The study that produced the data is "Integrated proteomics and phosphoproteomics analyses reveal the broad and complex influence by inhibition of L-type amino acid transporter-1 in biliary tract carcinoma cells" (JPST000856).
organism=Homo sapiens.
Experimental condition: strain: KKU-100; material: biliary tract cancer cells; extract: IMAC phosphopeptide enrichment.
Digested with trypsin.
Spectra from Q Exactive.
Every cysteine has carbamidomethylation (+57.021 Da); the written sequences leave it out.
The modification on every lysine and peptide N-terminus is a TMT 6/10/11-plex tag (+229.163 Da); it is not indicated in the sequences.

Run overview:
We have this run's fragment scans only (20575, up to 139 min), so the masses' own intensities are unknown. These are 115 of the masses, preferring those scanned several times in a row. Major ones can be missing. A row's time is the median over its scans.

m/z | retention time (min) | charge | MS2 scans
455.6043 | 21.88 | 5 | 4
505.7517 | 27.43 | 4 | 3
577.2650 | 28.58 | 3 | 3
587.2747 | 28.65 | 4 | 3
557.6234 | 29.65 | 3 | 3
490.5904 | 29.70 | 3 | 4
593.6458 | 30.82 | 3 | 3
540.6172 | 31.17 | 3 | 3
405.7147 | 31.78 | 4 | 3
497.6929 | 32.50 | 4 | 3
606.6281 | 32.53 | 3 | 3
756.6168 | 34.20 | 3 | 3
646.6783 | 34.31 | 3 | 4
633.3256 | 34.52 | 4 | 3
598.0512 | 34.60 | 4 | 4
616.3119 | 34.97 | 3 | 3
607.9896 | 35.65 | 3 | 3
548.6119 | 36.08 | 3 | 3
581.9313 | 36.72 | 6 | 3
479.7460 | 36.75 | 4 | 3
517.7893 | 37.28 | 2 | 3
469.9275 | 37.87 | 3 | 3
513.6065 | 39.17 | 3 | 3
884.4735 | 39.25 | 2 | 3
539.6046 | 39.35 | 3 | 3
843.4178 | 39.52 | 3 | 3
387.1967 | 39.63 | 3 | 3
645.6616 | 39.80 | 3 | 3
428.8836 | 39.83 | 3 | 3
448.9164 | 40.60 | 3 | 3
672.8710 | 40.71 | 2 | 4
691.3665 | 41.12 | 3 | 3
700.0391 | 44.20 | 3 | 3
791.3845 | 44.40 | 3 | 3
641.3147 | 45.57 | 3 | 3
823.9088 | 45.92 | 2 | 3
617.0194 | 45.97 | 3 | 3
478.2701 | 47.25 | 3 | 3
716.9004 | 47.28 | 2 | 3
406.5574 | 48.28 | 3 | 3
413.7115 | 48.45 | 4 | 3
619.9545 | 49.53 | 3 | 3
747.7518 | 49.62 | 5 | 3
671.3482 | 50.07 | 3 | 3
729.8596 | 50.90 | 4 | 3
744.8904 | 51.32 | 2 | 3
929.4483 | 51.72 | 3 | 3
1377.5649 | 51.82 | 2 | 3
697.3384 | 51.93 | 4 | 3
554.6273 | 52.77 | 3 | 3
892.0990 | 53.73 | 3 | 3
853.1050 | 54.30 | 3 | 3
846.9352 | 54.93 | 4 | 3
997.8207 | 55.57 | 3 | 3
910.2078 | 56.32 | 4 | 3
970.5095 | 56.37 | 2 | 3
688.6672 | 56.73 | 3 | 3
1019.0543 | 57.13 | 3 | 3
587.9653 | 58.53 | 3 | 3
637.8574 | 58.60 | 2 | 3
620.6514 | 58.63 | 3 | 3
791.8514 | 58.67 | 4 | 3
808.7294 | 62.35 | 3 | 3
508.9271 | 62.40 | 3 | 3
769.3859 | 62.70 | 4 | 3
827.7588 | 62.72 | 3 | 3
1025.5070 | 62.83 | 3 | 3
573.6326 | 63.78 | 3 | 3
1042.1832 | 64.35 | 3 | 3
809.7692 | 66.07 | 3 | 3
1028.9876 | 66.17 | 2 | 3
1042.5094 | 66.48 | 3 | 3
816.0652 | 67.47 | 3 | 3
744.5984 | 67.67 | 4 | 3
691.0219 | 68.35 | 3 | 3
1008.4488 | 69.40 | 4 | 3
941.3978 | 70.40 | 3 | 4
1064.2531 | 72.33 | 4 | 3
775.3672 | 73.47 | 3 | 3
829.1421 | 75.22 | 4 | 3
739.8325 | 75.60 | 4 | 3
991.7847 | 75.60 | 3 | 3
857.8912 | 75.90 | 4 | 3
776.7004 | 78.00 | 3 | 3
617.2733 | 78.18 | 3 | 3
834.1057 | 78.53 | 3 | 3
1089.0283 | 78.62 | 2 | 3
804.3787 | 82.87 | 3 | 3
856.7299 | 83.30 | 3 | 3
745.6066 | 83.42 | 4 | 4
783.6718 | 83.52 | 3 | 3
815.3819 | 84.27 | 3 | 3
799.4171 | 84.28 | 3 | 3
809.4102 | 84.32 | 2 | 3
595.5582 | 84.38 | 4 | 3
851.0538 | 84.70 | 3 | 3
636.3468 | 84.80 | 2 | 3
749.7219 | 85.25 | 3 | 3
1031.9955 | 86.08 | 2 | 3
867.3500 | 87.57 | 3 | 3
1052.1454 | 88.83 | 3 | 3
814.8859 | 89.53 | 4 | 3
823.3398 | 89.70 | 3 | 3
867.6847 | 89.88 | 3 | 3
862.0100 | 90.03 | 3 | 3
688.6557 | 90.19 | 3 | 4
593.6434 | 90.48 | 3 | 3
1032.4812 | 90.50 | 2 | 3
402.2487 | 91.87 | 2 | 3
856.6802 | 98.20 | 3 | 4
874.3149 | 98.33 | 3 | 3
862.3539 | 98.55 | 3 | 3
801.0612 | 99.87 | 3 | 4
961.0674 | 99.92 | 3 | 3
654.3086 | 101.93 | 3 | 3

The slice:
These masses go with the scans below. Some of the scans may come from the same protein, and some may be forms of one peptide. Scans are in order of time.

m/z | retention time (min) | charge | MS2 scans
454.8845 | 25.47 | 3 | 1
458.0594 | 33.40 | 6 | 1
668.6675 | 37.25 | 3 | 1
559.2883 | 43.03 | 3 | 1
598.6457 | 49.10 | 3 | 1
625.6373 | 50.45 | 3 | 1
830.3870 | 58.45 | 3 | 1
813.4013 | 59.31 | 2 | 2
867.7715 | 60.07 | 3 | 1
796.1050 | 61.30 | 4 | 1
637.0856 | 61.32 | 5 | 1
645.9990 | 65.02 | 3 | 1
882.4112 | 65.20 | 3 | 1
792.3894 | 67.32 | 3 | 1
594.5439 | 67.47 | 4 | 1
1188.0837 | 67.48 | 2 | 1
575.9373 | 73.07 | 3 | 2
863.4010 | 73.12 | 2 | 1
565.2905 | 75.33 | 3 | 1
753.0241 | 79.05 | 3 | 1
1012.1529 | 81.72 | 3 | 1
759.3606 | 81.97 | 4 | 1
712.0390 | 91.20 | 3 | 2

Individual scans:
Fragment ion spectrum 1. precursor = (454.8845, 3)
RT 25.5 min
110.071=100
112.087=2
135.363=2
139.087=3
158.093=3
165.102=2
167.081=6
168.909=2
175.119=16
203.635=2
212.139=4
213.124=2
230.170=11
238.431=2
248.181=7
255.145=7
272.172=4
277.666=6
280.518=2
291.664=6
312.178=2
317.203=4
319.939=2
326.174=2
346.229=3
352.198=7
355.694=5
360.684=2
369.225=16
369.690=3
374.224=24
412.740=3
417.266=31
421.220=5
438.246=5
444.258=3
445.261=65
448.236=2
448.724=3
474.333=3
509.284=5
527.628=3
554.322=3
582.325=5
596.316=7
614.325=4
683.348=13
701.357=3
Fragment assignments: 175.119 = y1; 272.172 = y2; 369.225 = y3; 614.325 = y6; 317.203 = b1; 374.224 = b2; 445.261 = b3; 582.325 = b4; 291.664 = b4^2+; 158.093 = y1-NH3; 255.145 = y2-NH3; 352.198 = y3-NH3; 438.246 = y4-H2O; 509.284 = y5-H2O; 596.316 = y6-H2O; 683.348 = y7-H3PO4; 326.174 = b5-H3PO4^2+; 369.690 = b6-H3PO4^2+; 448.724 = b8-H3PO4^2+; 346.229 = a2; 417.266 = a3; 554.322 = a4; 110.071 = Imm-H; 112.087 = Imm-R-NH3; 230.170 = whole tag
Peptide: SGAHS[+79.9663]SASPPR
Confidence: toss-up
Other possibilities: SGAHSSAS[+79.9663]PPR - long shot; SGAHSS[+79.9663]ASPPR - long shot

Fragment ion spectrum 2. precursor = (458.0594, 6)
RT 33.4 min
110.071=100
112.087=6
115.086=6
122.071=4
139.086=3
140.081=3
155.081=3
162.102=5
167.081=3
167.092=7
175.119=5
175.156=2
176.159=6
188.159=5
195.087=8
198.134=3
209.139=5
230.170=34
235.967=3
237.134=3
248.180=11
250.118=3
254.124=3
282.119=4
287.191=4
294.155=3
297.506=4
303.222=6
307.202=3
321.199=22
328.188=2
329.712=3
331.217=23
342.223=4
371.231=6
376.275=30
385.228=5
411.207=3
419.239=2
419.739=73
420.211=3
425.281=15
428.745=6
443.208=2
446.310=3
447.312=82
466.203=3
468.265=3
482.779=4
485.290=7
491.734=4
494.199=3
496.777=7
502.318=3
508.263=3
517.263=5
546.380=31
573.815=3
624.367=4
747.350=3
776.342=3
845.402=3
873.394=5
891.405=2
Fragment assignments: 376.275 = y1; 447.312 = y2; 546.380 = y3; 342.223 = y4^2+; 331.217 = b1; 485.290 = b3; 321.199 = b4^2+; 385.228 = b5^2+; 624.367 = b4-NH3; 419.739 = b6-H3PO4^2+; 468.265 = b7-H3PO4^2+; 496.777 = b8-H3PO4^2+; 573.815 = b10-H3PO4^2+; 303.222 = a1; 155.081 = int(PG); 167.092 = int(GH-CO); 195.087 = int(GH); 209.139 = int(HV-CO); 237.134 = int(HV); 282.119 = int(SGH); 294.155 = int(GHV); 494.199 = int(PDSGH); 110.071 = Imm-H; 112.087 = Imm-R-NH3; 230.170 = whole tag
Peptide: TPGRQS[+79.9663]PGPGHRS[+79.9663]PDSGHVAK
Confidence: very likely
Other possibilities: TPGRQS[+79.9663]PGPGHRSPDS[+79.9663]GHVAK - long shot

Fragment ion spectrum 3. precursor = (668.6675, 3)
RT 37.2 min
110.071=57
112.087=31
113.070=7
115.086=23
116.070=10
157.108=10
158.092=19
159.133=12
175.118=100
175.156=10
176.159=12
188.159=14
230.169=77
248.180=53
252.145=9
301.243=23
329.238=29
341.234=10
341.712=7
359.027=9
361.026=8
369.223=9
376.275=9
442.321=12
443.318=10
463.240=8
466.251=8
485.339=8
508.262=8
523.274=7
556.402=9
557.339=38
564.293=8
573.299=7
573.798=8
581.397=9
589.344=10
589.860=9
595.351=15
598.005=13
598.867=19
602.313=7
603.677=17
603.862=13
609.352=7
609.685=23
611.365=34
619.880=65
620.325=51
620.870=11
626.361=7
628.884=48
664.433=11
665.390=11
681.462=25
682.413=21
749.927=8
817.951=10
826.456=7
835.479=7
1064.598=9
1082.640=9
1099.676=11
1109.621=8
Fragment assignments: 175.118 = y1; 466.251 = y4; 523.274 = y5; 620.325 = y6; 329.238 = b1; 442.321 = b2; 157.108 = y1-H2O; 158.092 = y1-NH3; 564.293 = y11-H3PO4^2+; 581.397 = b3-NH3; 681.462 = b4-H3PO4; 341.234 = b4-H3PO4^2+; 301.243 = a1; 110.071 = Imm-H; 112.087 = Imm-R-NH3; 230.169 = whole tag
Peptide: VLRT[+79.9663]PGRQS[+79.9663]PGPGHR
Confidence: near certain

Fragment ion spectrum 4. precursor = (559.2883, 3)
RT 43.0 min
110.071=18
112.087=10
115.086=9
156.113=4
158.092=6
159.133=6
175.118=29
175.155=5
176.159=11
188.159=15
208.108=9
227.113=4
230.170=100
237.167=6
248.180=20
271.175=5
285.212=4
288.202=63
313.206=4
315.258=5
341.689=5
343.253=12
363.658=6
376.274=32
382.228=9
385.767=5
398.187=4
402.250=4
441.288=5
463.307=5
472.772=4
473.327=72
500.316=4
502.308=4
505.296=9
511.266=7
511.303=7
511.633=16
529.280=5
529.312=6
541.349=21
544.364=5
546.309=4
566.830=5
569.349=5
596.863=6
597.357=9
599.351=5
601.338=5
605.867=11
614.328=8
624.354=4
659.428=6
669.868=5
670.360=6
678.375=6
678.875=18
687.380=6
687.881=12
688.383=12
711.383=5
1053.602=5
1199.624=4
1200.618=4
Fragment assignments: 376.274 = y1; 473.327 = y2; 237.167 = y2^2+; 402.250 = y5^2+; 502.308 = y7^2+; 566.830 = y8^2+; 601.338 = y9-H3PO4^2+; 112.087 = Imm-R-NH3; 230.170 = whole tag
Peptide: M[+15.9949]S[+79.9663]ELSSSRPK
Confidence: very likely
Other possibilities: M[+15.9949]SELS[+79.9663]SSRPK - long shot

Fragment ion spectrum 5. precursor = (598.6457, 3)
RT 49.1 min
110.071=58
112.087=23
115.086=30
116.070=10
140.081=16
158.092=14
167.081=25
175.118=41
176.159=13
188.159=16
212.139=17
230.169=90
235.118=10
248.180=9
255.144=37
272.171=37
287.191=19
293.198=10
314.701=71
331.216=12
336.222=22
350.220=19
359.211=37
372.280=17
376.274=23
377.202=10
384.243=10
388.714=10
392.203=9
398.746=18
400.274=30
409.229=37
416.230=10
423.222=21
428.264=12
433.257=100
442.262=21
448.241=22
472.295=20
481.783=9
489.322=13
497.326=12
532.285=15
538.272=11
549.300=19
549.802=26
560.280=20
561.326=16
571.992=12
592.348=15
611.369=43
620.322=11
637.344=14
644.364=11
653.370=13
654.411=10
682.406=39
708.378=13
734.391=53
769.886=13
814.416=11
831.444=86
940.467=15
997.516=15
Fragment assignments: 175.118 = y1; 272.171 = y2; 409.229 = y3; 538.272 = y4; 637.344 = y5; 734.391 = y6; 831.444 = y7; 416.230 = y7^2+; 359.211 = b1; 472.295 = b2; 314.701 = b3^2+; 350.220 = b4^2+; 398.746 = b5^2+; 158.092 = y1-NH3; 255.144 = y2-NH3; 392.203 = y3-NH3; 814.416 = y7-NH3; 997.516 = y9-H3PO4; 611.369 = b3-NH3; 682.406 = b4-NH3; 433.257 = b6-H3PO4^2+; 481.783 = b7-H3PO4^2+; 644.364 = b10-H3PO4^2+; 331.216 = a1; 235.118 = int(HP); 423.222 = int(PPVE); 560.280 = int(PPVEH); 110.071 = Imm-H; 112.087 = Imm-R-NH3; 230.169 = whole tag
Peptide: ELRAPS[+79.9663]PPVEHPR
Confidence: near certain

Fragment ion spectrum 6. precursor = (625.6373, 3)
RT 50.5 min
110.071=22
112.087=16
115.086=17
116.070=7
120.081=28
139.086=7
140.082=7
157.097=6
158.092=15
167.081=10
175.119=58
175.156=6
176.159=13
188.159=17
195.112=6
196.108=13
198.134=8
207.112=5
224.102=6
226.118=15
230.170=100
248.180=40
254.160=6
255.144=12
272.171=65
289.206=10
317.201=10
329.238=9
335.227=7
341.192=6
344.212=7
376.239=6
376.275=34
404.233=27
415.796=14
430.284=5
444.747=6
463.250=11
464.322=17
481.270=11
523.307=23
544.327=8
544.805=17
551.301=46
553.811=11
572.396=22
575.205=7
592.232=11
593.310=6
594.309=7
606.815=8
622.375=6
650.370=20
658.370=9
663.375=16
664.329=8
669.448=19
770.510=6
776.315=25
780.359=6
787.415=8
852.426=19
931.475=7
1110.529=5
Fragment assignments: 175.119 = y1; 272.171 = y2; 317.201 = b1; 404.233 = b2; 551.301 = b3; 650.370 = b4; 852.426 = b6; 158.092 = y1-NH3; 254.160 = y2-H2O; 255.144 = y2-NH3; 341.192 = y3-H3PO4; 463.250 = y8-H3PO4^2+; 289.206 = a1; 376.239 = a2; 523.307 = a3; 622.375 = a4; 112.087 = Imm-R-NH3; 120.081 = Imm-F; 230.170 = whole tag
Peptide: SSFVSDNSLNRS[+79.9663]PR
Confidence: near certain

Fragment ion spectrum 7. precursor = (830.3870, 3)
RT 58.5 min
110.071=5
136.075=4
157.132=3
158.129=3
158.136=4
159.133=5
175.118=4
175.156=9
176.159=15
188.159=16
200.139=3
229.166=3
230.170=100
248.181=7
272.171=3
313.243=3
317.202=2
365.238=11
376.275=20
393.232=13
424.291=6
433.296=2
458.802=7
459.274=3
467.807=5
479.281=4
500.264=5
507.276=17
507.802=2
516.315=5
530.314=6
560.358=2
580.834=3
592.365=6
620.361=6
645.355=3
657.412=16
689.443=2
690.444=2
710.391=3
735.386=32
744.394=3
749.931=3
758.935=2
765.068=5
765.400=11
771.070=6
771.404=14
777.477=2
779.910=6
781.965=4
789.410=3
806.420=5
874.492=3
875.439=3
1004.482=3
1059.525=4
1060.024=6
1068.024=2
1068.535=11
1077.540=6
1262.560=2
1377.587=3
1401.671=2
Fragment assignments: 376.275 = y1; 424.291 = y3^2+; 393.232 = b1; 507.276 = b2; 620.361 = b3; 735.386 = b4; 806.420 = b5; 458.802 = y4-H3PO4^2+; 516.315 = y5-H3PO4^2+; 580.834 = y6-H3PO4^2+; 645.355 = y7-H3PO4^2+; 875.439 = b6-H3PO4; 1004.482 = b7-H3PO4; 1262.560 = b9-H3PO4; 1377.587 = b10-H3PO4; 365.238 = a1; 479.281 = a2; 592.365 = a3; 136.075 = Imm-Y; 230.170 = whole tag
Peptide: YNLDAS[+79.9663]EEEDS[+79.9663]NKK
Confidence: near certain

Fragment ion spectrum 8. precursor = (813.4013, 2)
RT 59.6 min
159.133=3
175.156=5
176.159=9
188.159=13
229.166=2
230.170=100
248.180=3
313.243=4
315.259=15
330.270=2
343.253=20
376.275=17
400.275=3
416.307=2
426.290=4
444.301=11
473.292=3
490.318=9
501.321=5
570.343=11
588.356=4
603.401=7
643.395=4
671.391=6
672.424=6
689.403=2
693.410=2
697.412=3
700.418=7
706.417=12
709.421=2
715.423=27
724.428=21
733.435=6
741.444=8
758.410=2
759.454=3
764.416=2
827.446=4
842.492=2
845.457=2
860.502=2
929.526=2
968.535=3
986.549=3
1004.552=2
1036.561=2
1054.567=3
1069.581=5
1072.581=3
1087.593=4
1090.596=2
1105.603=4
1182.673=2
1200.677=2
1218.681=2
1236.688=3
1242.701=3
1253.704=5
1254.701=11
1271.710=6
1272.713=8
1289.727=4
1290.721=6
Fragment assignments: 376.275 = y1; 490.318 = y2; 603.401 = y3; 343.253 = b1; 444.301 = b2; 501.321 = b3; 473.292 = y2-NH3; 672.424 = y4-H3PO4; 759.454 = y5-H3PO4; 860.502 = y6-H3PO4; 426.290 = b2-H2O; 570.343 = b4-H3PO4; 671.391 = b5-H3PO4; 315.259 = a1; 416.307 = a2; 764.416 = precursor-H3PO4^2+; 230.170 = whole tag
Peptide: LTGS[+79.9663]TSS[+79.9663]LNK
Confidence: likely
Other possibilities: LTGST[+79.9663]SS[+79.9663]LNK - long shot; LTGSTS[+79.9663]S[+79.9663]LNK - long shot

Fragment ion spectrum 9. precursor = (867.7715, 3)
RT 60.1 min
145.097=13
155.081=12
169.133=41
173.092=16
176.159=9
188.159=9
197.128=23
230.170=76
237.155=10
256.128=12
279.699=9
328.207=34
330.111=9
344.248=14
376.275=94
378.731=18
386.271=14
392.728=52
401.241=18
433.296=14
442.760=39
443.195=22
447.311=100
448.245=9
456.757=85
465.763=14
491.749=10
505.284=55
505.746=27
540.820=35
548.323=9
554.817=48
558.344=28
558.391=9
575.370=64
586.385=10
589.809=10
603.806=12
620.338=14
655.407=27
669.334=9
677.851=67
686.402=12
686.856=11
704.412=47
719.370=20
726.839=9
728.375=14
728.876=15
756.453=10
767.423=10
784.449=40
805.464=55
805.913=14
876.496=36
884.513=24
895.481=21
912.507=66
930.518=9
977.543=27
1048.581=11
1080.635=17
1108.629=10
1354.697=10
Fragment assignments: 376.275 = y1; 447.311 = y2; 575.370 = y3; 704.412 = y4; 805.464 = y5; 876.496 = y6; 977.543 = y7; 1048.581 = y8; 386.271 = b1; 237.155 = b2^2+; 586.385 = b3; 505.746 = b6^2+; 603.806 = b8^2+; 726.839 = b10^2+; 558.344 = y3-NH3; 686.402 = y4-H2O; 655.407 = b4-H3PO4; 328.207 = b4-H3PO4^2+; 784.449 = b5-H3PO4; 392.728 = b5-H3PO4^2+; 912.507 = b6-H3PO4; 456.757 = b6-H3PO4^2+; 505.284 = b7-H3PO4^2+; 1108.629 = b8-H3PO4; 554.817 = b8-H3PO4^2+; 620.338 = b9-H3PO4^2+; 1354.697 = b10-H3PO4; 677.851 = b10-H3PO4^2+; 728.375 = b11-H3PO4^2+; 558.391 = a3; 145.097 = int(TA-CO); 155.081 = int(TA-H2O); 169.133 = int(PV-CO); 173.092 = int(TA); 197.128 = int(PV); 443.195 = int(PVMD); 230.170 = whole tag; 728.876 = b11-H3PO4^2+ iso1
Peptide: RSLS[+79.9663]EQPVMDTATATEQAK
Confidence: near certain

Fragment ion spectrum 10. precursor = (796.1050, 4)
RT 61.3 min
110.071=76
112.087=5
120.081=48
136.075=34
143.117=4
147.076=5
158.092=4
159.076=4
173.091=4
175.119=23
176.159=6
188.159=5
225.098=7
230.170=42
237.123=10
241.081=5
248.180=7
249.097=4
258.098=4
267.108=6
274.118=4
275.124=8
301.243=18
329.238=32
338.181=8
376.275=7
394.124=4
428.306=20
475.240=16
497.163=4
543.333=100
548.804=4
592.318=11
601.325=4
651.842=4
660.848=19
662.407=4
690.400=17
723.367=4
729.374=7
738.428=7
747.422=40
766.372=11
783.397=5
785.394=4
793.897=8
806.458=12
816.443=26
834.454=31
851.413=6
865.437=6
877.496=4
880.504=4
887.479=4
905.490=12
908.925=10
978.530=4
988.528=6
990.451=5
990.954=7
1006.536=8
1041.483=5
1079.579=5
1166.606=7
Fragment assignments: 175.119 = y1; 338.181 = y2; 475.240 = y3; 329.238 = b1; 428.306 = b2; 543.333 = b3; 690.400 = b4; 747.422 = b5; 834.454 = b6; 905.490 = b7; 1006.536 = b8; 158.092 = y1-NH3; 601.325 = y10-H3PO4^2+; 816.443 = b6-H2O; 887.479 = b7-H2O; 988.528 = b8-H2O; 301.243 = a1; 662.407 = a4; 806.458 = a6; 877.496 = a7; 159.076 = int(SA); 173.091 = int(AT); 225.098 = int(HS); 249.097 = int(EH-H2O); 267.108 = int(EH); 275.124 = int(HH); 497.163 = int(DDEH); 110.071 = Imm-H; 112.087 = Imm-R-NH3; 120.081 = Imm-F; 136.075 = Imm-Y; 230.170 = whole tag
Peptide: VVDFGSATY[+79.9663]DDEHHSTLVS[+79.9663]TRHYR
Confidence: long shot
Other possibilities: VVDFGSATY[+79.9663]DDEHHS[+79.9663]TLVSTRHYR - long shot; VVDFGSATY[+79.9663]DDEHHST[+79.9663]LVSTRHYR - long shot; VVDFGSATY[+79.9663]DDEHHSTLVST[+79.9663]RHYR - long shot

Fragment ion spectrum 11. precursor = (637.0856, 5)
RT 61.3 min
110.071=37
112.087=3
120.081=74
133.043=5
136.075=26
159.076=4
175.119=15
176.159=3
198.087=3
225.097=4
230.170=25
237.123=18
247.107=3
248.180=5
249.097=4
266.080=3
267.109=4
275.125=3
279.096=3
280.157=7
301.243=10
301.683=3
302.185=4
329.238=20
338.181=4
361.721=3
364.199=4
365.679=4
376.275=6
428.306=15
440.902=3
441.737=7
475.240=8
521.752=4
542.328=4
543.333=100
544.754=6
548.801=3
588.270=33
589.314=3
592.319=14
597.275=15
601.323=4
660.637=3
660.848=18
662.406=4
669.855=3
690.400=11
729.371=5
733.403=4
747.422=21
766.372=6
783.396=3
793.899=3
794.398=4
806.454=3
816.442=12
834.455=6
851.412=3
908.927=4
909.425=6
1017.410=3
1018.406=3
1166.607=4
Fragment assignments: 175.119 = y1; 338.181 = y2; 475.240 = y3; 329.238 = b1; 428.306 = b2; 543.333 = b3; 690.400 = b4; 747.422 = b5; 834.455 = b6; 601.323 = y10-H3PO4^2+; 669.855 = y11-H3PO4^2+; 816.442 = b6-H2O; 301.243 = a1; 662.406 = a4; 806.454 = a6; 159.076 = int(SA); 249.097 = int(EH-H2O); 267.109 = int(EH); 275.125 = int(HH); 110.071 = Imm-H; 112.087 = Imm-R-NH3; 120.081 = Imm-F; 136.075 = Imm-Y; 230.170 = whole tag
Peptide: VVDFGSATY[+79.9663]DDEHHS[+79.9663]TLVSTRHYR
Confidence: long shot
Other possibilities: VVDFGSATY[+79.9663]DDEHHSTLVS[+79.9663]TRHYR - long shot; VVDFGSATY[+79.9663]DDEHHST[+79.9663]LVSTRHYR - long shot; VVDFGSATY[+79.9663]DDEHHSTLVST[+79.9663]RHYR - long shot

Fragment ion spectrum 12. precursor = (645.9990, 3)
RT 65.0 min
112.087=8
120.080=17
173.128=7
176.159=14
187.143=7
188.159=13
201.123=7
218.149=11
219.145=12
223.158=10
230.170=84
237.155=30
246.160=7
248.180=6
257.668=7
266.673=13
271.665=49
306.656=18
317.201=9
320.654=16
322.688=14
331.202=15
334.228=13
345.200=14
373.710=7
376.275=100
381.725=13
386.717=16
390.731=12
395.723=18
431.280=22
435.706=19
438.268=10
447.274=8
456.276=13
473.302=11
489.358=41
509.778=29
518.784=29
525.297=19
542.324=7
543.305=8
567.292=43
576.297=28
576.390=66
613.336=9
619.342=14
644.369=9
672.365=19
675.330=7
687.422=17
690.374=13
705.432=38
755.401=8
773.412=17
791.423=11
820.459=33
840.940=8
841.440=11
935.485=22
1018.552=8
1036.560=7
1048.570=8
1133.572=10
Fragment assignments: 376.275 = y1; 489.358 = y2; 576.390 = y3; 705.432 = y4; 820.459 = y5; 935.485 = y6; 1048.570 = y7; 317.201 = b1; 473.302 = b2; 237.155 = b2^2+; 320.654 = b3^2+; 687.422 = y4-H2O; 456.276 = b2-NH3; 542.324 = b3-H3PO4; 271.665 = b3-H3PO4^2+; 345.200 = b4-H3PO4^2+; 395.723 = b5-H3PO4^2+; 435.706 = b5-H2O^2+; 1018.552 = b7-H3PO4; 509.778 = b7-H3PO4^2+; 1133.572 = b8-H3PO4; 567.292 = b8-H3PO4^2+; 675.330 = b10-H3PO4^2+; 613.336 = precursor-H3PO4^3+; 173.128 = int(SL-CO); 201.123 = int(SL); 112.087 = Imm-R-NH3; 120.080 = Imm-F; 230.170 = whole tag
Peptide: SRS[+79.9663]FTLDDESLK
Confidence: near certain

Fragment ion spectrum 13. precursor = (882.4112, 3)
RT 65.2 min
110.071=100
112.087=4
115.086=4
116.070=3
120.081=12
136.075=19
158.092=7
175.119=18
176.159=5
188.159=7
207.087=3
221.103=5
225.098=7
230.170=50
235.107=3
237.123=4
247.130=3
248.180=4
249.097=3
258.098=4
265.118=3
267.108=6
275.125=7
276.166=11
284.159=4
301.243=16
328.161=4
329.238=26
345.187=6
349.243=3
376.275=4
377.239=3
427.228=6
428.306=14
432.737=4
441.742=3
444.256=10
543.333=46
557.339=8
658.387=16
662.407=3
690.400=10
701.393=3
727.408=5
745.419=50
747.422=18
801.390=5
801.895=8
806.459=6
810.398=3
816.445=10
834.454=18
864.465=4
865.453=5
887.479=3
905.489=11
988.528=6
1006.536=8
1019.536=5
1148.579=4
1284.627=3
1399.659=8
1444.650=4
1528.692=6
Fragment assignments: 175.119 = y1; 276.166 = y2; 328.161 = y5^2+; 329.238 = b1; 428.306 = b2; 543.333 = b3; 690.400 = b4; 747.422 = b5; 834.454 = b6; 905.489 = b7; 1006.536 = b8; 1284.627 = b10; 1399.659 = b11; 1528.692 = b12; 158.092 = y1-NH3; 345.187 = y3-H3PO4; 444.256 = y4-H3PO4; 557.339 = y5-H3PO4; 658.387 = y6-H3PO4; 745.419 = y7-H3PO4; 441.742 = y8-H3PO4^2+; 1019.536 = y9-H3PO4; 1148.579 = y10-H3PO4; 816.445 = b6-H2O; 887.479 = b7-H2O; 988.528 = b8-H2O; 301.243 = a1; 662.407 = a4; 806.459 = a6; 207.087 = int(HS-H2O); 225.098 = int(HS); 237.123 = int(TY-CO); 247.130 = int(HH-CO); 249.097 = int(EH-H2O); 265.118 = int(TY); 267.108 = int(EH); 275.125 = int(HH); 110.071 = Imm-H; 112.087 = Imm-R-NH3; 120.081 = Imm-F; 136.075 = Imm-Y; 230.170 = whole tag
Peptide: VVDFGSATYDDEHHSTLVS[+79.9663]TR
Confidence: very likely
Other possibilities: VVDFGSATYDDEHHSTLVST[+79.9663]R - long shot

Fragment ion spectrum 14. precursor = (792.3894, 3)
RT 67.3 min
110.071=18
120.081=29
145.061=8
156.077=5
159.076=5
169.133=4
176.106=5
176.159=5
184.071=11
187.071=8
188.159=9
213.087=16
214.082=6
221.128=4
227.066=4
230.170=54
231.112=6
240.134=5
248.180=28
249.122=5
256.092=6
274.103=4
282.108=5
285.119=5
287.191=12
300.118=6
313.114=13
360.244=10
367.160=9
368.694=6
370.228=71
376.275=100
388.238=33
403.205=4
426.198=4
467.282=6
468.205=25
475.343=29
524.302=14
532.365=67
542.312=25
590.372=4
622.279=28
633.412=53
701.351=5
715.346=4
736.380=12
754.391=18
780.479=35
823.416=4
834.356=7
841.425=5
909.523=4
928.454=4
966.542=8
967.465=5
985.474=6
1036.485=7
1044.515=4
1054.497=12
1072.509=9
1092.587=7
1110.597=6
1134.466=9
Fragment assignments: 376.275 = y1; 475.343 = y2; 532.365 = y3; 633.412 = y4; 780.479 = y5; 909.523 = y6; 966.542 = y7; 287.191 = b1; 388.238 = b2; 542.312 = b4; 754.391 = b6; 841.425 = b7; 928.454 = b8; 985.474 = b9; 1072.509 = b10; 1092.587 = y9-H3PO4; 715.346 = y12-H2O^2+; 370.228 = b2-H2O; 467.282 = b3-H2O; 524.302 = b4-H2O; 736.380 = b6-H2O; 823.416 = b7-H2O; 967.465 = b9-H2O; 1054.497 = b10-H2O; 360.244 = a2; 1044.515 = a10; 145.061 = int(SG); 159.076 = int(TG); 187.071 = int(GE); 213.087 = int(PD); 221.128 = int(FT-CO); 231.112 = int(FT-H2O); 249.122 = int(FT); 282.108 = int(PDS-H2O); 300.118 = int(PDS); 367.160 = int(PGPD); 120.081 = Imm-F; 230.170 = whole tag
Peptide: GTPGPDSSGSLGS[+79.9663]GEFTGVK
Confidence: long shot
Other possibilities: GTPGPDSSGS[+79.9663]LGSGEFTGVK - long shot; GT[+79.9663]PGPDSSGSLGSGEFTGVK - long shot

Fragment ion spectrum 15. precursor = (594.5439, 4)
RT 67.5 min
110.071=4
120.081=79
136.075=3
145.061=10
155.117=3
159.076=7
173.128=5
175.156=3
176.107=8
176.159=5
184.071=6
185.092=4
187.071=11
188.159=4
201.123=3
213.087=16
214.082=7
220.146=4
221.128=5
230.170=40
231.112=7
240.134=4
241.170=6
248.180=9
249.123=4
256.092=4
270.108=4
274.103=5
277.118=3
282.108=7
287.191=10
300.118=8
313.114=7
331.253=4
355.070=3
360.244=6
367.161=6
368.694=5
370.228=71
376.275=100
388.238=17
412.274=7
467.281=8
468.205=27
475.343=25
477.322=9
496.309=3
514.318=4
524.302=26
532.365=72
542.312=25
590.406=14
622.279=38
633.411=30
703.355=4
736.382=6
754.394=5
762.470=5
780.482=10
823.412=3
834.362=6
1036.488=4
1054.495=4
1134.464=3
Fragment assignments: 376.275 = y1; 475.343 = y2; 532.365 = y3; 633.411 = y4; 780.482 = y5; 287.191 = b1; 468.205 = b2; 622.279 = b4; 834.362 = b6; 762.470 = y5-H2O; 370.228 = b2-H3PO4; 467.281 = b3-H3PO4; 524.302 = b4-H3PO4; 736.382 = b6-H3PO4; 823.412 = b7-H3PO4; 1054.495 = b10-H3PO4; 1134.464 = b10-H2O; 145.061 = int(SG); 159.076 = int(TG); 173.128 = int(SL-CO); 185.092 = int(PD-CO); 187.071 = int(GE); 201.123 = int(SL); 213.087 = int(PD); 221.128 = int(FT-CO); 231.112 = int(FT-H2O); 249.123 = int(FT); 256.092 = int(SGE-H2O); 270.108 = int(GPD); 274.103 = int(SGE); 277.118 = int(EF); 282.108 = int(PDS-H2O); 300.118 = int(PDS); 367.161 = int(PGPD); 120.081 = Imm-F; 230.170 = whole tag
Peptide: GT[+79.9663]PGPDSSGSLGSGEFTGVK
Confidence: near certain

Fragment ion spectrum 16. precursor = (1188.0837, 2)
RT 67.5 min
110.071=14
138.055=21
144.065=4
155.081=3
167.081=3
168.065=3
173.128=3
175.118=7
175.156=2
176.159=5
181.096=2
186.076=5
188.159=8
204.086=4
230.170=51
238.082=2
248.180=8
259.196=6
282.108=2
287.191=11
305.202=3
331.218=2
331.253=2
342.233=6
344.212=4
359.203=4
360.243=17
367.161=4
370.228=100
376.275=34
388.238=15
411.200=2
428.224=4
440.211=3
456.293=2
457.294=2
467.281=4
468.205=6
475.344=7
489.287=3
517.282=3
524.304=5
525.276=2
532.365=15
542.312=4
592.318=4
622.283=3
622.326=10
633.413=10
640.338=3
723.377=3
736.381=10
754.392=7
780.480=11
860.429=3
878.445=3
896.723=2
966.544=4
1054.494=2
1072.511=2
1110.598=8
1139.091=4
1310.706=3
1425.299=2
The same neutral mass as scan 15, in a different charge state and at about the same time. Shared peaks include scan 15's b1, b2, b4, y1, y2, y3, y4 and y5.
Fragment assignments: 376.275 = y1; 475.344 = y2; 532.365 = y3; 633.413 = y4; 780.480 = y5; 966.544 = y7; 1110.598 = y9; 1310.706 = y11; 287.191 = b1; 468.205 = b2; 622.283 = b4; 370.228 = b2-H3PO4; 467.281 = b3-H3PO4; 524.304 = b4-H3PO4; 736.381 = b6-H3PO4; 1054.494 = b10-H3PO4; 259.196 = a1; 440.211 = a2; 1139.091 = precursor-H3PO4^2+; 155.081 = int(PG); 367.161 = int(PGPD); 230.170 = whole tag
Peptide: GT[+79.9663]PGPDSSGSLGSGEFTGVK
Confidence: likely
Other possibilities: GTPGPDS[+79.9663]SGSLGSGEFTGVK - long shot; GTPGPDSS[+79.9663]GSLGSGEFTGVK - long shot

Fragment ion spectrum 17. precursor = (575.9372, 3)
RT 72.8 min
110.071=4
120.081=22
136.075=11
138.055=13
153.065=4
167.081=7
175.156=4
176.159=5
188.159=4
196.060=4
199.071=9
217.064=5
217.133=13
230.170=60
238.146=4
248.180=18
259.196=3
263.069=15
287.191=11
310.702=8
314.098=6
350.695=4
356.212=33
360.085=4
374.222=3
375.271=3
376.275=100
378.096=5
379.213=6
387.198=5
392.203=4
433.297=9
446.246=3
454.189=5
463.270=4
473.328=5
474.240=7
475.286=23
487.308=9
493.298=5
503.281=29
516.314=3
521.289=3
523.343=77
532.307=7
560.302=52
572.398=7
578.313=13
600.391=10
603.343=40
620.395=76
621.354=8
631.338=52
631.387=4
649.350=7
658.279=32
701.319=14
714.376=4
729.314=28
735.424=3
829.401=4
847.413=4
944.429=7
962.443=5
Fragment assignments: 376.275 = y1; 523.343 = y2; 620.395 = y3; 310.702 = y3^2+; 735.424 = y4; 287.191 = b1; 454.189 = b2; 658.279 = b4; 729.314 = b5; 356.212 = b2-H3PO4; 503.281 = b3-H3PO4; 560.302 = b4-H3PO4; 631.338 = b5-H3PO4; 259.196 = a1; 701.319 = a5; 263.069 = int(M[+15.9949]D); 378.096 = int(M[+15.9949]DD); 120.081 = Imm-F; 230.170 = whole tag
Peptide: GS[+79.9663]FGAM[+15.9949]DDPFK
Confidence: near certain

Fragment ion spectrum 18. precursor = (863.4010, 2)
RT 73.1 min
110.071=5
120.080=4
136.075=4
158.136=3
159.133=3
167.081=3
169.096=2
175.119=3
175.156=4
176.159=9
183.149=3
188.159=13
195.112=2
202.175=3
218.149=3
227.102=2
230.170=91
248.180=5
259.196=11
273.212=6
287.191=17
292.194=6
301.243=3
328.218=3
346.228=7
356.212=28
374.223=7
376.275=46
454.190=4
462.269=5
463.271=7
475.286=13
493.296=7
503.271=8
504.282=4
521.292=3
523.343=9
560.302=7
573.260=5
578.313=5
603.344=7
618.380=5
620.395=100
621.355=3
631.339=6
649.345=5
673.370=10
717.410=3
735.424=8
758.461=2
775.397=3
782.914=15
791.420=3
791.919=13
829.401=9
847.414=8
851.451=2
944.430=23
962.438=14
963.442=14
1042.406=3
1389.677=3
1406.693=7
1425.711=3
The same neutral mass as scan 17, in a different charge state and at about the same time. The peaks in common include that scan's b1, b2, y1, y2, y3 and y4.
Fragment assignments: 376.275 = y1; 523.343 = y2; 620.395 = y3; 735.424 = y4; 287.191 = b1; 454.190 = b2; 717.410 = y4-H2O; 356.212 = b2-H3PO4; 560.302 = b4-H3PO4; 631.339 = b5-H3PO4; 1042.406 = b8-CH4SO; 259.196 = a1; 573.260 = a3; 120.080 = Imm-F; 230.170 = whole tag
Peptide: GS[+79.9663]FGAM[+15.9949]DDPFK
Confidence: near certain

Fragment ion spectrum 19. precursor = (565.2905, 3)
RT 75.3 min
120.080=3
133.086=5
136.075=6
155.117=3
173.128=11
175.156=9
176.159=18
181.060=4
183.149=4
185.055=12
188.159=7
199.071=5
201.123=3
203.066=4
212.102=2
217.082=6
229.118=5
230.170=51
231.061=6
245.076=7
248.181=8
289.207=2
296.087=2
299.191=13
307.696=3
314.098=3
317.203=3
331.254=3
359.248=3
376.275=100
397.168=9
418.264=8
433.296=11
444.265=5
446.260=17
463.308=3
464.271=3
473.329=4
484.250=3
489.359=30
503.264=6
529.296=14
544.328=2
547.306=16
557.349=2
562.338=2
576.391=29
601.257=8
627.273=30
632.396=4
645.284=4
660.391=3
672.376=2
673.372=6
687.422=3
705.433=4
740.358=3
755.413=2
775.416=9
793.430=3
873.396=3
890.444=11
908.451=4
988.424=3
Fragment assignments: 376.275 = y1; 489.359 = y2; 576.391 = y3; 705.433 = y4; 397.168 = b1; 645.284 = b3; 873.396 = b5; 988.424 = b6; 359.248 = y1-NH3; 687.422 = y4-H2O; 446.260 = b2-H3PO4; 547.306 = b3-H3PO4; 627.273 = b3-H2O; 660.391 = b4-H3PO4; 740.358 = b4-H2O; 775.416 = b5-H3PO4; 890.444 = b6-H3PO4; 173.128 = int(SL-CO); 199.071 = int(ES-H2O); 201.123 = int(SL); 203.066 = int(DD-CO); 217.082 = int(ES); 229.118 = int(LD); 231.061 = int(DD); 245.076 = int(DE); 120.080 = Imm-F; 230.170 = whole tag
Peptide: S[+79.9663]FTLDDESLK as its M+1 isotope
Confidence: very likely

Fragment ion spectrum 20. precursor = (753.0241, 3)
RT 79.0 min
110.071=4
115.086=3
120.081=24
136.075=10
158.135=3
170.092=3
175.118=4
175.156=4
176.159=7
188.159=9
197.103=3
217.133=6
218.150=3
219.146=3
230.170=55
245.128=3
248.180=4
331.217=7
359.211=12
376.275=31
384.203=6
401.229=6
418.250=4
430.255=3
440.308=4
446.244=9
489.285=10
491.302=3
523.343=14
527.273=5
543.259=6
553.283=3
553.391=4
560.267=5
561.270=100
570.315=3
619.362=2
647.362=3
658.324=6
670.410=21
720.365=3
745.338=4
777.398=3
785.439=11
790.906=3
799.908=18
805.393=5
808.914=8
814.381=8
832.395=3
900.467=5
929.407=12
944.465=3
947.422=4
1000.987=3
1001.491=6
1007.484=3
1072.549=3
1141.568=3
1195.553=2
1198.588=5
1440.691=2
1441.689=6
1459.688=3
Fragment assignments: 376.275 = y1; 523.343 = y2; 670.410 = y3; 785.439 = y4; 900.467 = y5; 1072.549 = y7; 359.211 = b1; 446.244 = b2; 561.270 = b3; 658.324 = b4; 805.393 = b5; 1141.568 = y8-H3PO4; 1198.588 = y9-H3PO4; 799.908 = y12-H3PO4^2+; 543.259 = b3-H2O; 944.465 = b6-NH3; 1001.491 = b7-NH3; 745.338 = b12-H3PO4^2+; 331.217 = a1; 418.250 = a2; 777.398 = a5; 720.365 = precursor-H3PO4^3+; 217.133 = int(PF-CO); 245.128 = int(PF); 401.229 = int(PFR); 120.081 = Imm-F; 230.170 = whole tag
Peptide: ESDPFRGS[+79.9663]ATDDFFK
Confidence: likely
Other possibilities: ESDPFRGSAT[+79.9663]DDFFK - long shot

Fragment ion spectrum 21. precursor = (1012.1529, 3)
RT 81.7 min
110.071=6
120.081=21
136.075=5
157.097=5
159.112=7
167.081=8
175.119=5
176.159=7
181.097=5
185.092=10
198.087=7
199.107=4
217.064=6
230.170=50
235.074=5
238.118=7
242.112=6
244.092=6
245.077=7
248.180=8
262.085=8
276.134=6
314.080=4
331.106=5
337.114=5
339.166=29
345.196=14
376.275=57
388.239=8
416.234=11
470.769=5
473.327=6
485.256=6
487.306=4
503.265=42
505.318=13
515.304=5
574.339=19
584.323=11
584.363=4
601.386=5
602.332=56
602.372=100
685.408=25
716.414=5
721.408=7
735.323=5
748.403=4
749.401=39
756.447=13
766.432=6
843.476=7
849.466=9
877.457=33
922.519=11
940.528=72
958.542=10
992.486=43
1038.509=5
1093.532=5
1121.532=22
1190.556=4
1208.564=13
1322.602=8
Fragment assignments: 376.275 = y1; 505.318 = y2; 602.372 = y3; 1038.509 = y7; 345.196 = b1; 416.234 = b2; 503.265 = b3; 602.332 = b4; 749.401 = b5; 877.457 = b6; 992.486 = b7; 1121.532 = b8; 1208.564 = b9; 1322.602 = b10; 487.306 = y2-H2O; 584.363 = y3-H2O; 685.408 = y4-H3PO4; 756.447 = y5-H3PO4; 843.476 = y6-H3PO4; 940.528 = y7-H3PO4; 470.769 = y7-H3PO4^2+; 485.256 = b3-H2O; 584.323 = b4-H2O; 1190.556 = b9-H2O; 388.239 = a2; 574.339 = a4; 721.408 = a5; 849.466 = a6; 1093.532 = a8; 157.097 = int(PS-CO); 167.081 = int(PS-H2O); 185.092 = int(PS); 217.064 = int(M[+15.9949]S-H2O); 235.074 = int(M[+15.9949]S); 244.092 = int(QD); 245.077 = int(DE); 262.085 = int(NM[+15.9949]); 276.134 = int(FQ); 120.081 = Imm-F; 230.170 = whole tag
Peptide: DASVFQDESNM[+15.9949]SVLDIPSAT[+79.9663]PEK
Confidence: near certain

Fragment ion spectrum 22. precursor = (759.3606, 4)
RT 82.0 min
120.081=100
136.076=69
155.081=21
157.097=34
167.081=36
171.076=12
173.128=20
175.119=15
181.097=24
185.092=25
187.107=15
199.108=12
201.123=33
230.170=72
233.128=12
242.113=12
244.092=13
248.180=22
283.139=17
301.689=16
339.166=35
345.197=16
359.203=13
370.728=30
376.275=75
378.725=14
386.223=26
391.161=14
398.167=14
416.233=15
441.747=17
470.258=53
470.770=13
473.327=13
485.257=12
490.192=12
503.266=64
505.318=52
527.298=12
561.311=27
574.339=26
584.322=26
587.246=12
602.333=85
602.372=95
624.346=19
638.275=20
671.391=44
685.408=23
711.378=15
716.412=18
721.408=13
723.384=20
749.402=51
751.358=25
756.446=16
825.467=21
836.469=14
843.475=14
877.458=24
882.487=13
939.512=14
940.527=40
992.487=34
The same neutral mass as scan 21, at another charge and at about the same time. Recurring here: scan 21's b3, b4, b5, b6, b7, y1, y2 and y3.
Fragment assignments: 376.275 = y1; 505.318 = y2; 602.372 = y3; 301.689 = y3^2+; 345.197 = b1; 416.233 = b2; 503.266 = b3; 602.333 = b4; 749.402 = b5; 877.458 = b6; 992.487 = b7; 685.408 = y4-H3PO4; 756.446 = y5-H3PO4; 378.725 = y5-H3PO4^2+; 843.475 = y6-H3PO4; 940.527 = y7-H3PO4; 470.770 = y7-H3PO4^2+; 485.257 = b3-H2O; 584.322 = b4-H2O; 574.339 = a4; 721.408 = a5; 157.097 = int(PS-CO); 167.081 = int(PS-H2O); 185.092 = int(PS); 187.107 = int(SV); 244.092 = int(QD); 391.161 = int(FQD); 120.081 = Imm-F; 230.170 = whole tag
Peptide: DASVFQDESNM[+15.9949]SVLDIPSAT[+79.9663]PEK
Confidence: very likely

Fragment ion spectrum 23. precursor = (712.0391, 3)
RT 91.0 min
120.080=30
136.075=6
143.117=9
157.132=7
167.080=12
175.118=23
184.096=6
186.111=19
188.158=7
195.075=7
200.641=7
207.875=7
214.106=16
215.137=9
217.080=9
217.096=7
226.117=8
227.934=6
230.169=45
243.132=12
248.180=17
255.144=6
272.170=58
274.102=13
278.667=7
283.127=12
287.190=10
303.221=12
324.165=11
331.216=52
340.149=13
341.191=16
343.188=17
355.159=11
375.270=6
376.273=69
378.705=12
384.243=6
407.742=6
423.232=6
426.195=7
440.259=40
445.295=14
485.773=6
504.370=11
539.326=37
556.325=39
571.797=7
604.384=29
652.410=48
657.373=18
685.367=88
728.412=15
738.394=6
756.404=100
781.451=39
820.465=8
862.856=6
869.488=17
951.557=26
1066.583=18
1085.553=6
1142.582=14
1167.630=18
Fragment assignments: 175.118 = y1; 272.170 = y2; 331.216 = b1; 556.325 = b3; 685.367 = b4; 756.404 = b5; 869.488 = b6; 1085.553 = b8; 1142.582 = b9; 255.144 = y2-NH3; 341.191 = y3-H3PO4; 440.259 = y4-H3PO4; 539.326 = y5-H3PO4; 652.410 = y6-H3PO4; 781.451 = y7-H3PO4; 951.557 = y9-H3PO4; 1066.583 = y10-H3PO4; 1167.630 = y11-H3PO4; 738.394 = b5-H2O; 303.221 = a1; 657.373 = a4; 728.412 = a5; 215.137 = int(IT); 217.080 = int(TD); 226.117 = int(PQ); 243.132 = int(LE); 274.102 = int(TDG); 355.159 = int(PQE); 426.195 = int(PQEA); 230.169 = whole tag
Peptide: TPQEAITDGLEIVVS[+79.9663]PR
Confidence: near certain

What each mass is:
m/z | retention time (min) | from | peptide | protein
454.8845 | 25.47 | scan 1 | SGAHS[+79.9663]SASPPR (site uncertain) | NELFE
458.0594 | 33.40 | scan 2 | TPGRQS[+79.9663]PGPGHRS[+79.9663]PDSGHVAK (site uncertain) | AXIN1
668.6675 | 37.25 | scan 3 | VLRT[+79.9663]PGRQS[+79.9663]PGPGHR | AXIN1
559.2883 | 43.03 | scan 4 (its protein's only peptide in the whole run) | M[+15.9949]S[+79.9663]ELSSSRPK (site uncertain) | HLTF (rests on one peptide)
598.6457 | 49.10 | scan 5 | ELRAPS[+79.9663]PPVEHPR | PROSER2
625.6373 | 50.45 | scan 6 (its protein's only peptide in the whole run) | SSFVSDNSLNRS[+79.9663]PR | ANKRD12 (rests on one peptide)
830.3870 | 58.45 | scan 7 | YNLDAS[+79.9663]EEEDS[+79.9663]NKK | ZRANB2
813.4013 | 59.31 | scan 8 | LTGS[+79.9663]TSS[+79.9663]LNK (site uncertain) | EXOC1
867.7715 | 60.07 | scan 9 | RSLS[+79.9663]EQPVMDTATATEQAK | NELFE
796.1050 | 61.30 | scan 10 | VVDFGSATY[+79.9663]DDEHHSTLVS[+79.9663]TRHYR (only a guess) | CLK1 (or a close relative), if the peptide is right
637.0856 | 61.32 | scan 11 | VVDFGSATY[+79.9663]DDEHHS[+79.9663]TLVSTRHYR (only a guess) | CLK1 (or a close relative), if the peptide is right
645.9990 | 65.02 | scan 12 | SRS[+79.9663]FTLDDESLK | PROSER2
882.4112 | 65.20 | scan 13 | VVDFGSATYDDEHHSTLVS[+79.9663]TR (site uncertain) | CLK1 (or a close relative)
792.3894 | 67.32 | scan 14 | GTPGPDSSGSLGS[+79.9663]GEFTGVK (site uncertain) | EPS15L1
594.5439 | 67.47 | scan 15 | GT[+79.9663]PGPDSSGSLGSGEFTGVK | EPS15L1
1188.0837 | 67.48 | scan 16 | GT[+79.9663]PGPDSSGSLGSGEFTGVK (site uncertain) | EPS15L1
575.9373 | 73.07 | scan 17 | GS[+79.9663]FGAM[+15.9949]DDPFK | EPS15L1
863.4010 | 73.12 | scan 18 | GS[+79.9663]FGAM[+15.9949]DDPFK | EPS15L1
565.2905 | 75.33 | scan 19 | S[+79.9663]FTLDDESLK as its M+1 isotope | PROSER2
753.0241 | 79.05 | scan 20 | ESDPFRGS[+79.9663]ATDDFFK (site uncertain) | EPS15L1
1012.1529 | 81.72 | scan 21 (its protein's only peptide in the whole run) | DASVFQDESNM[+15.9949]SVLDIPSAT[+79.9663]PEK | TAF1 (rests on one peptide)
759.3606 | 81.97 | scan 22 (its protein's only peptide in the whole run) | DASVFQDESNM[+15.9949]SVLDIPSAT[+79.9663]PEK | TAF1 (rests on one peptide)
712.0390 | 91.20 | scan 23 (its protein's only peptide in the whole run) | TPQEAITDGLEIVVS[+79.9663]PR | RNF2 (rests on one peptide)

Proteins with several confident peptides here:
- Scans 1 and 9: 2 peptides of Negative elongation factor E (NELFE, P18615). These scans cover residues 48-66 and 174-184 of its 380 residues.
- Scans 2 and 3: 2 peptides of Axin-1 (AXIN1, O15169). These scans cover residues 478-501 of its 862 residues.
- Scans 5, 12 and 19: 3 peptides of Proline and serine-rich protein 2 (PROSER2, Q86WR7). These scans cover residues 41-52 and 174-186 of its 435 residues.
- Scans 14, 15, 16, 17, 18 and 20: 3 peptides of Epidermal growth factor receptor substrate 15-like 1 (EPS15L1, Q9UBC2). These scans cover residues 365-384, 592-602 and 665-679 of its 864 residues.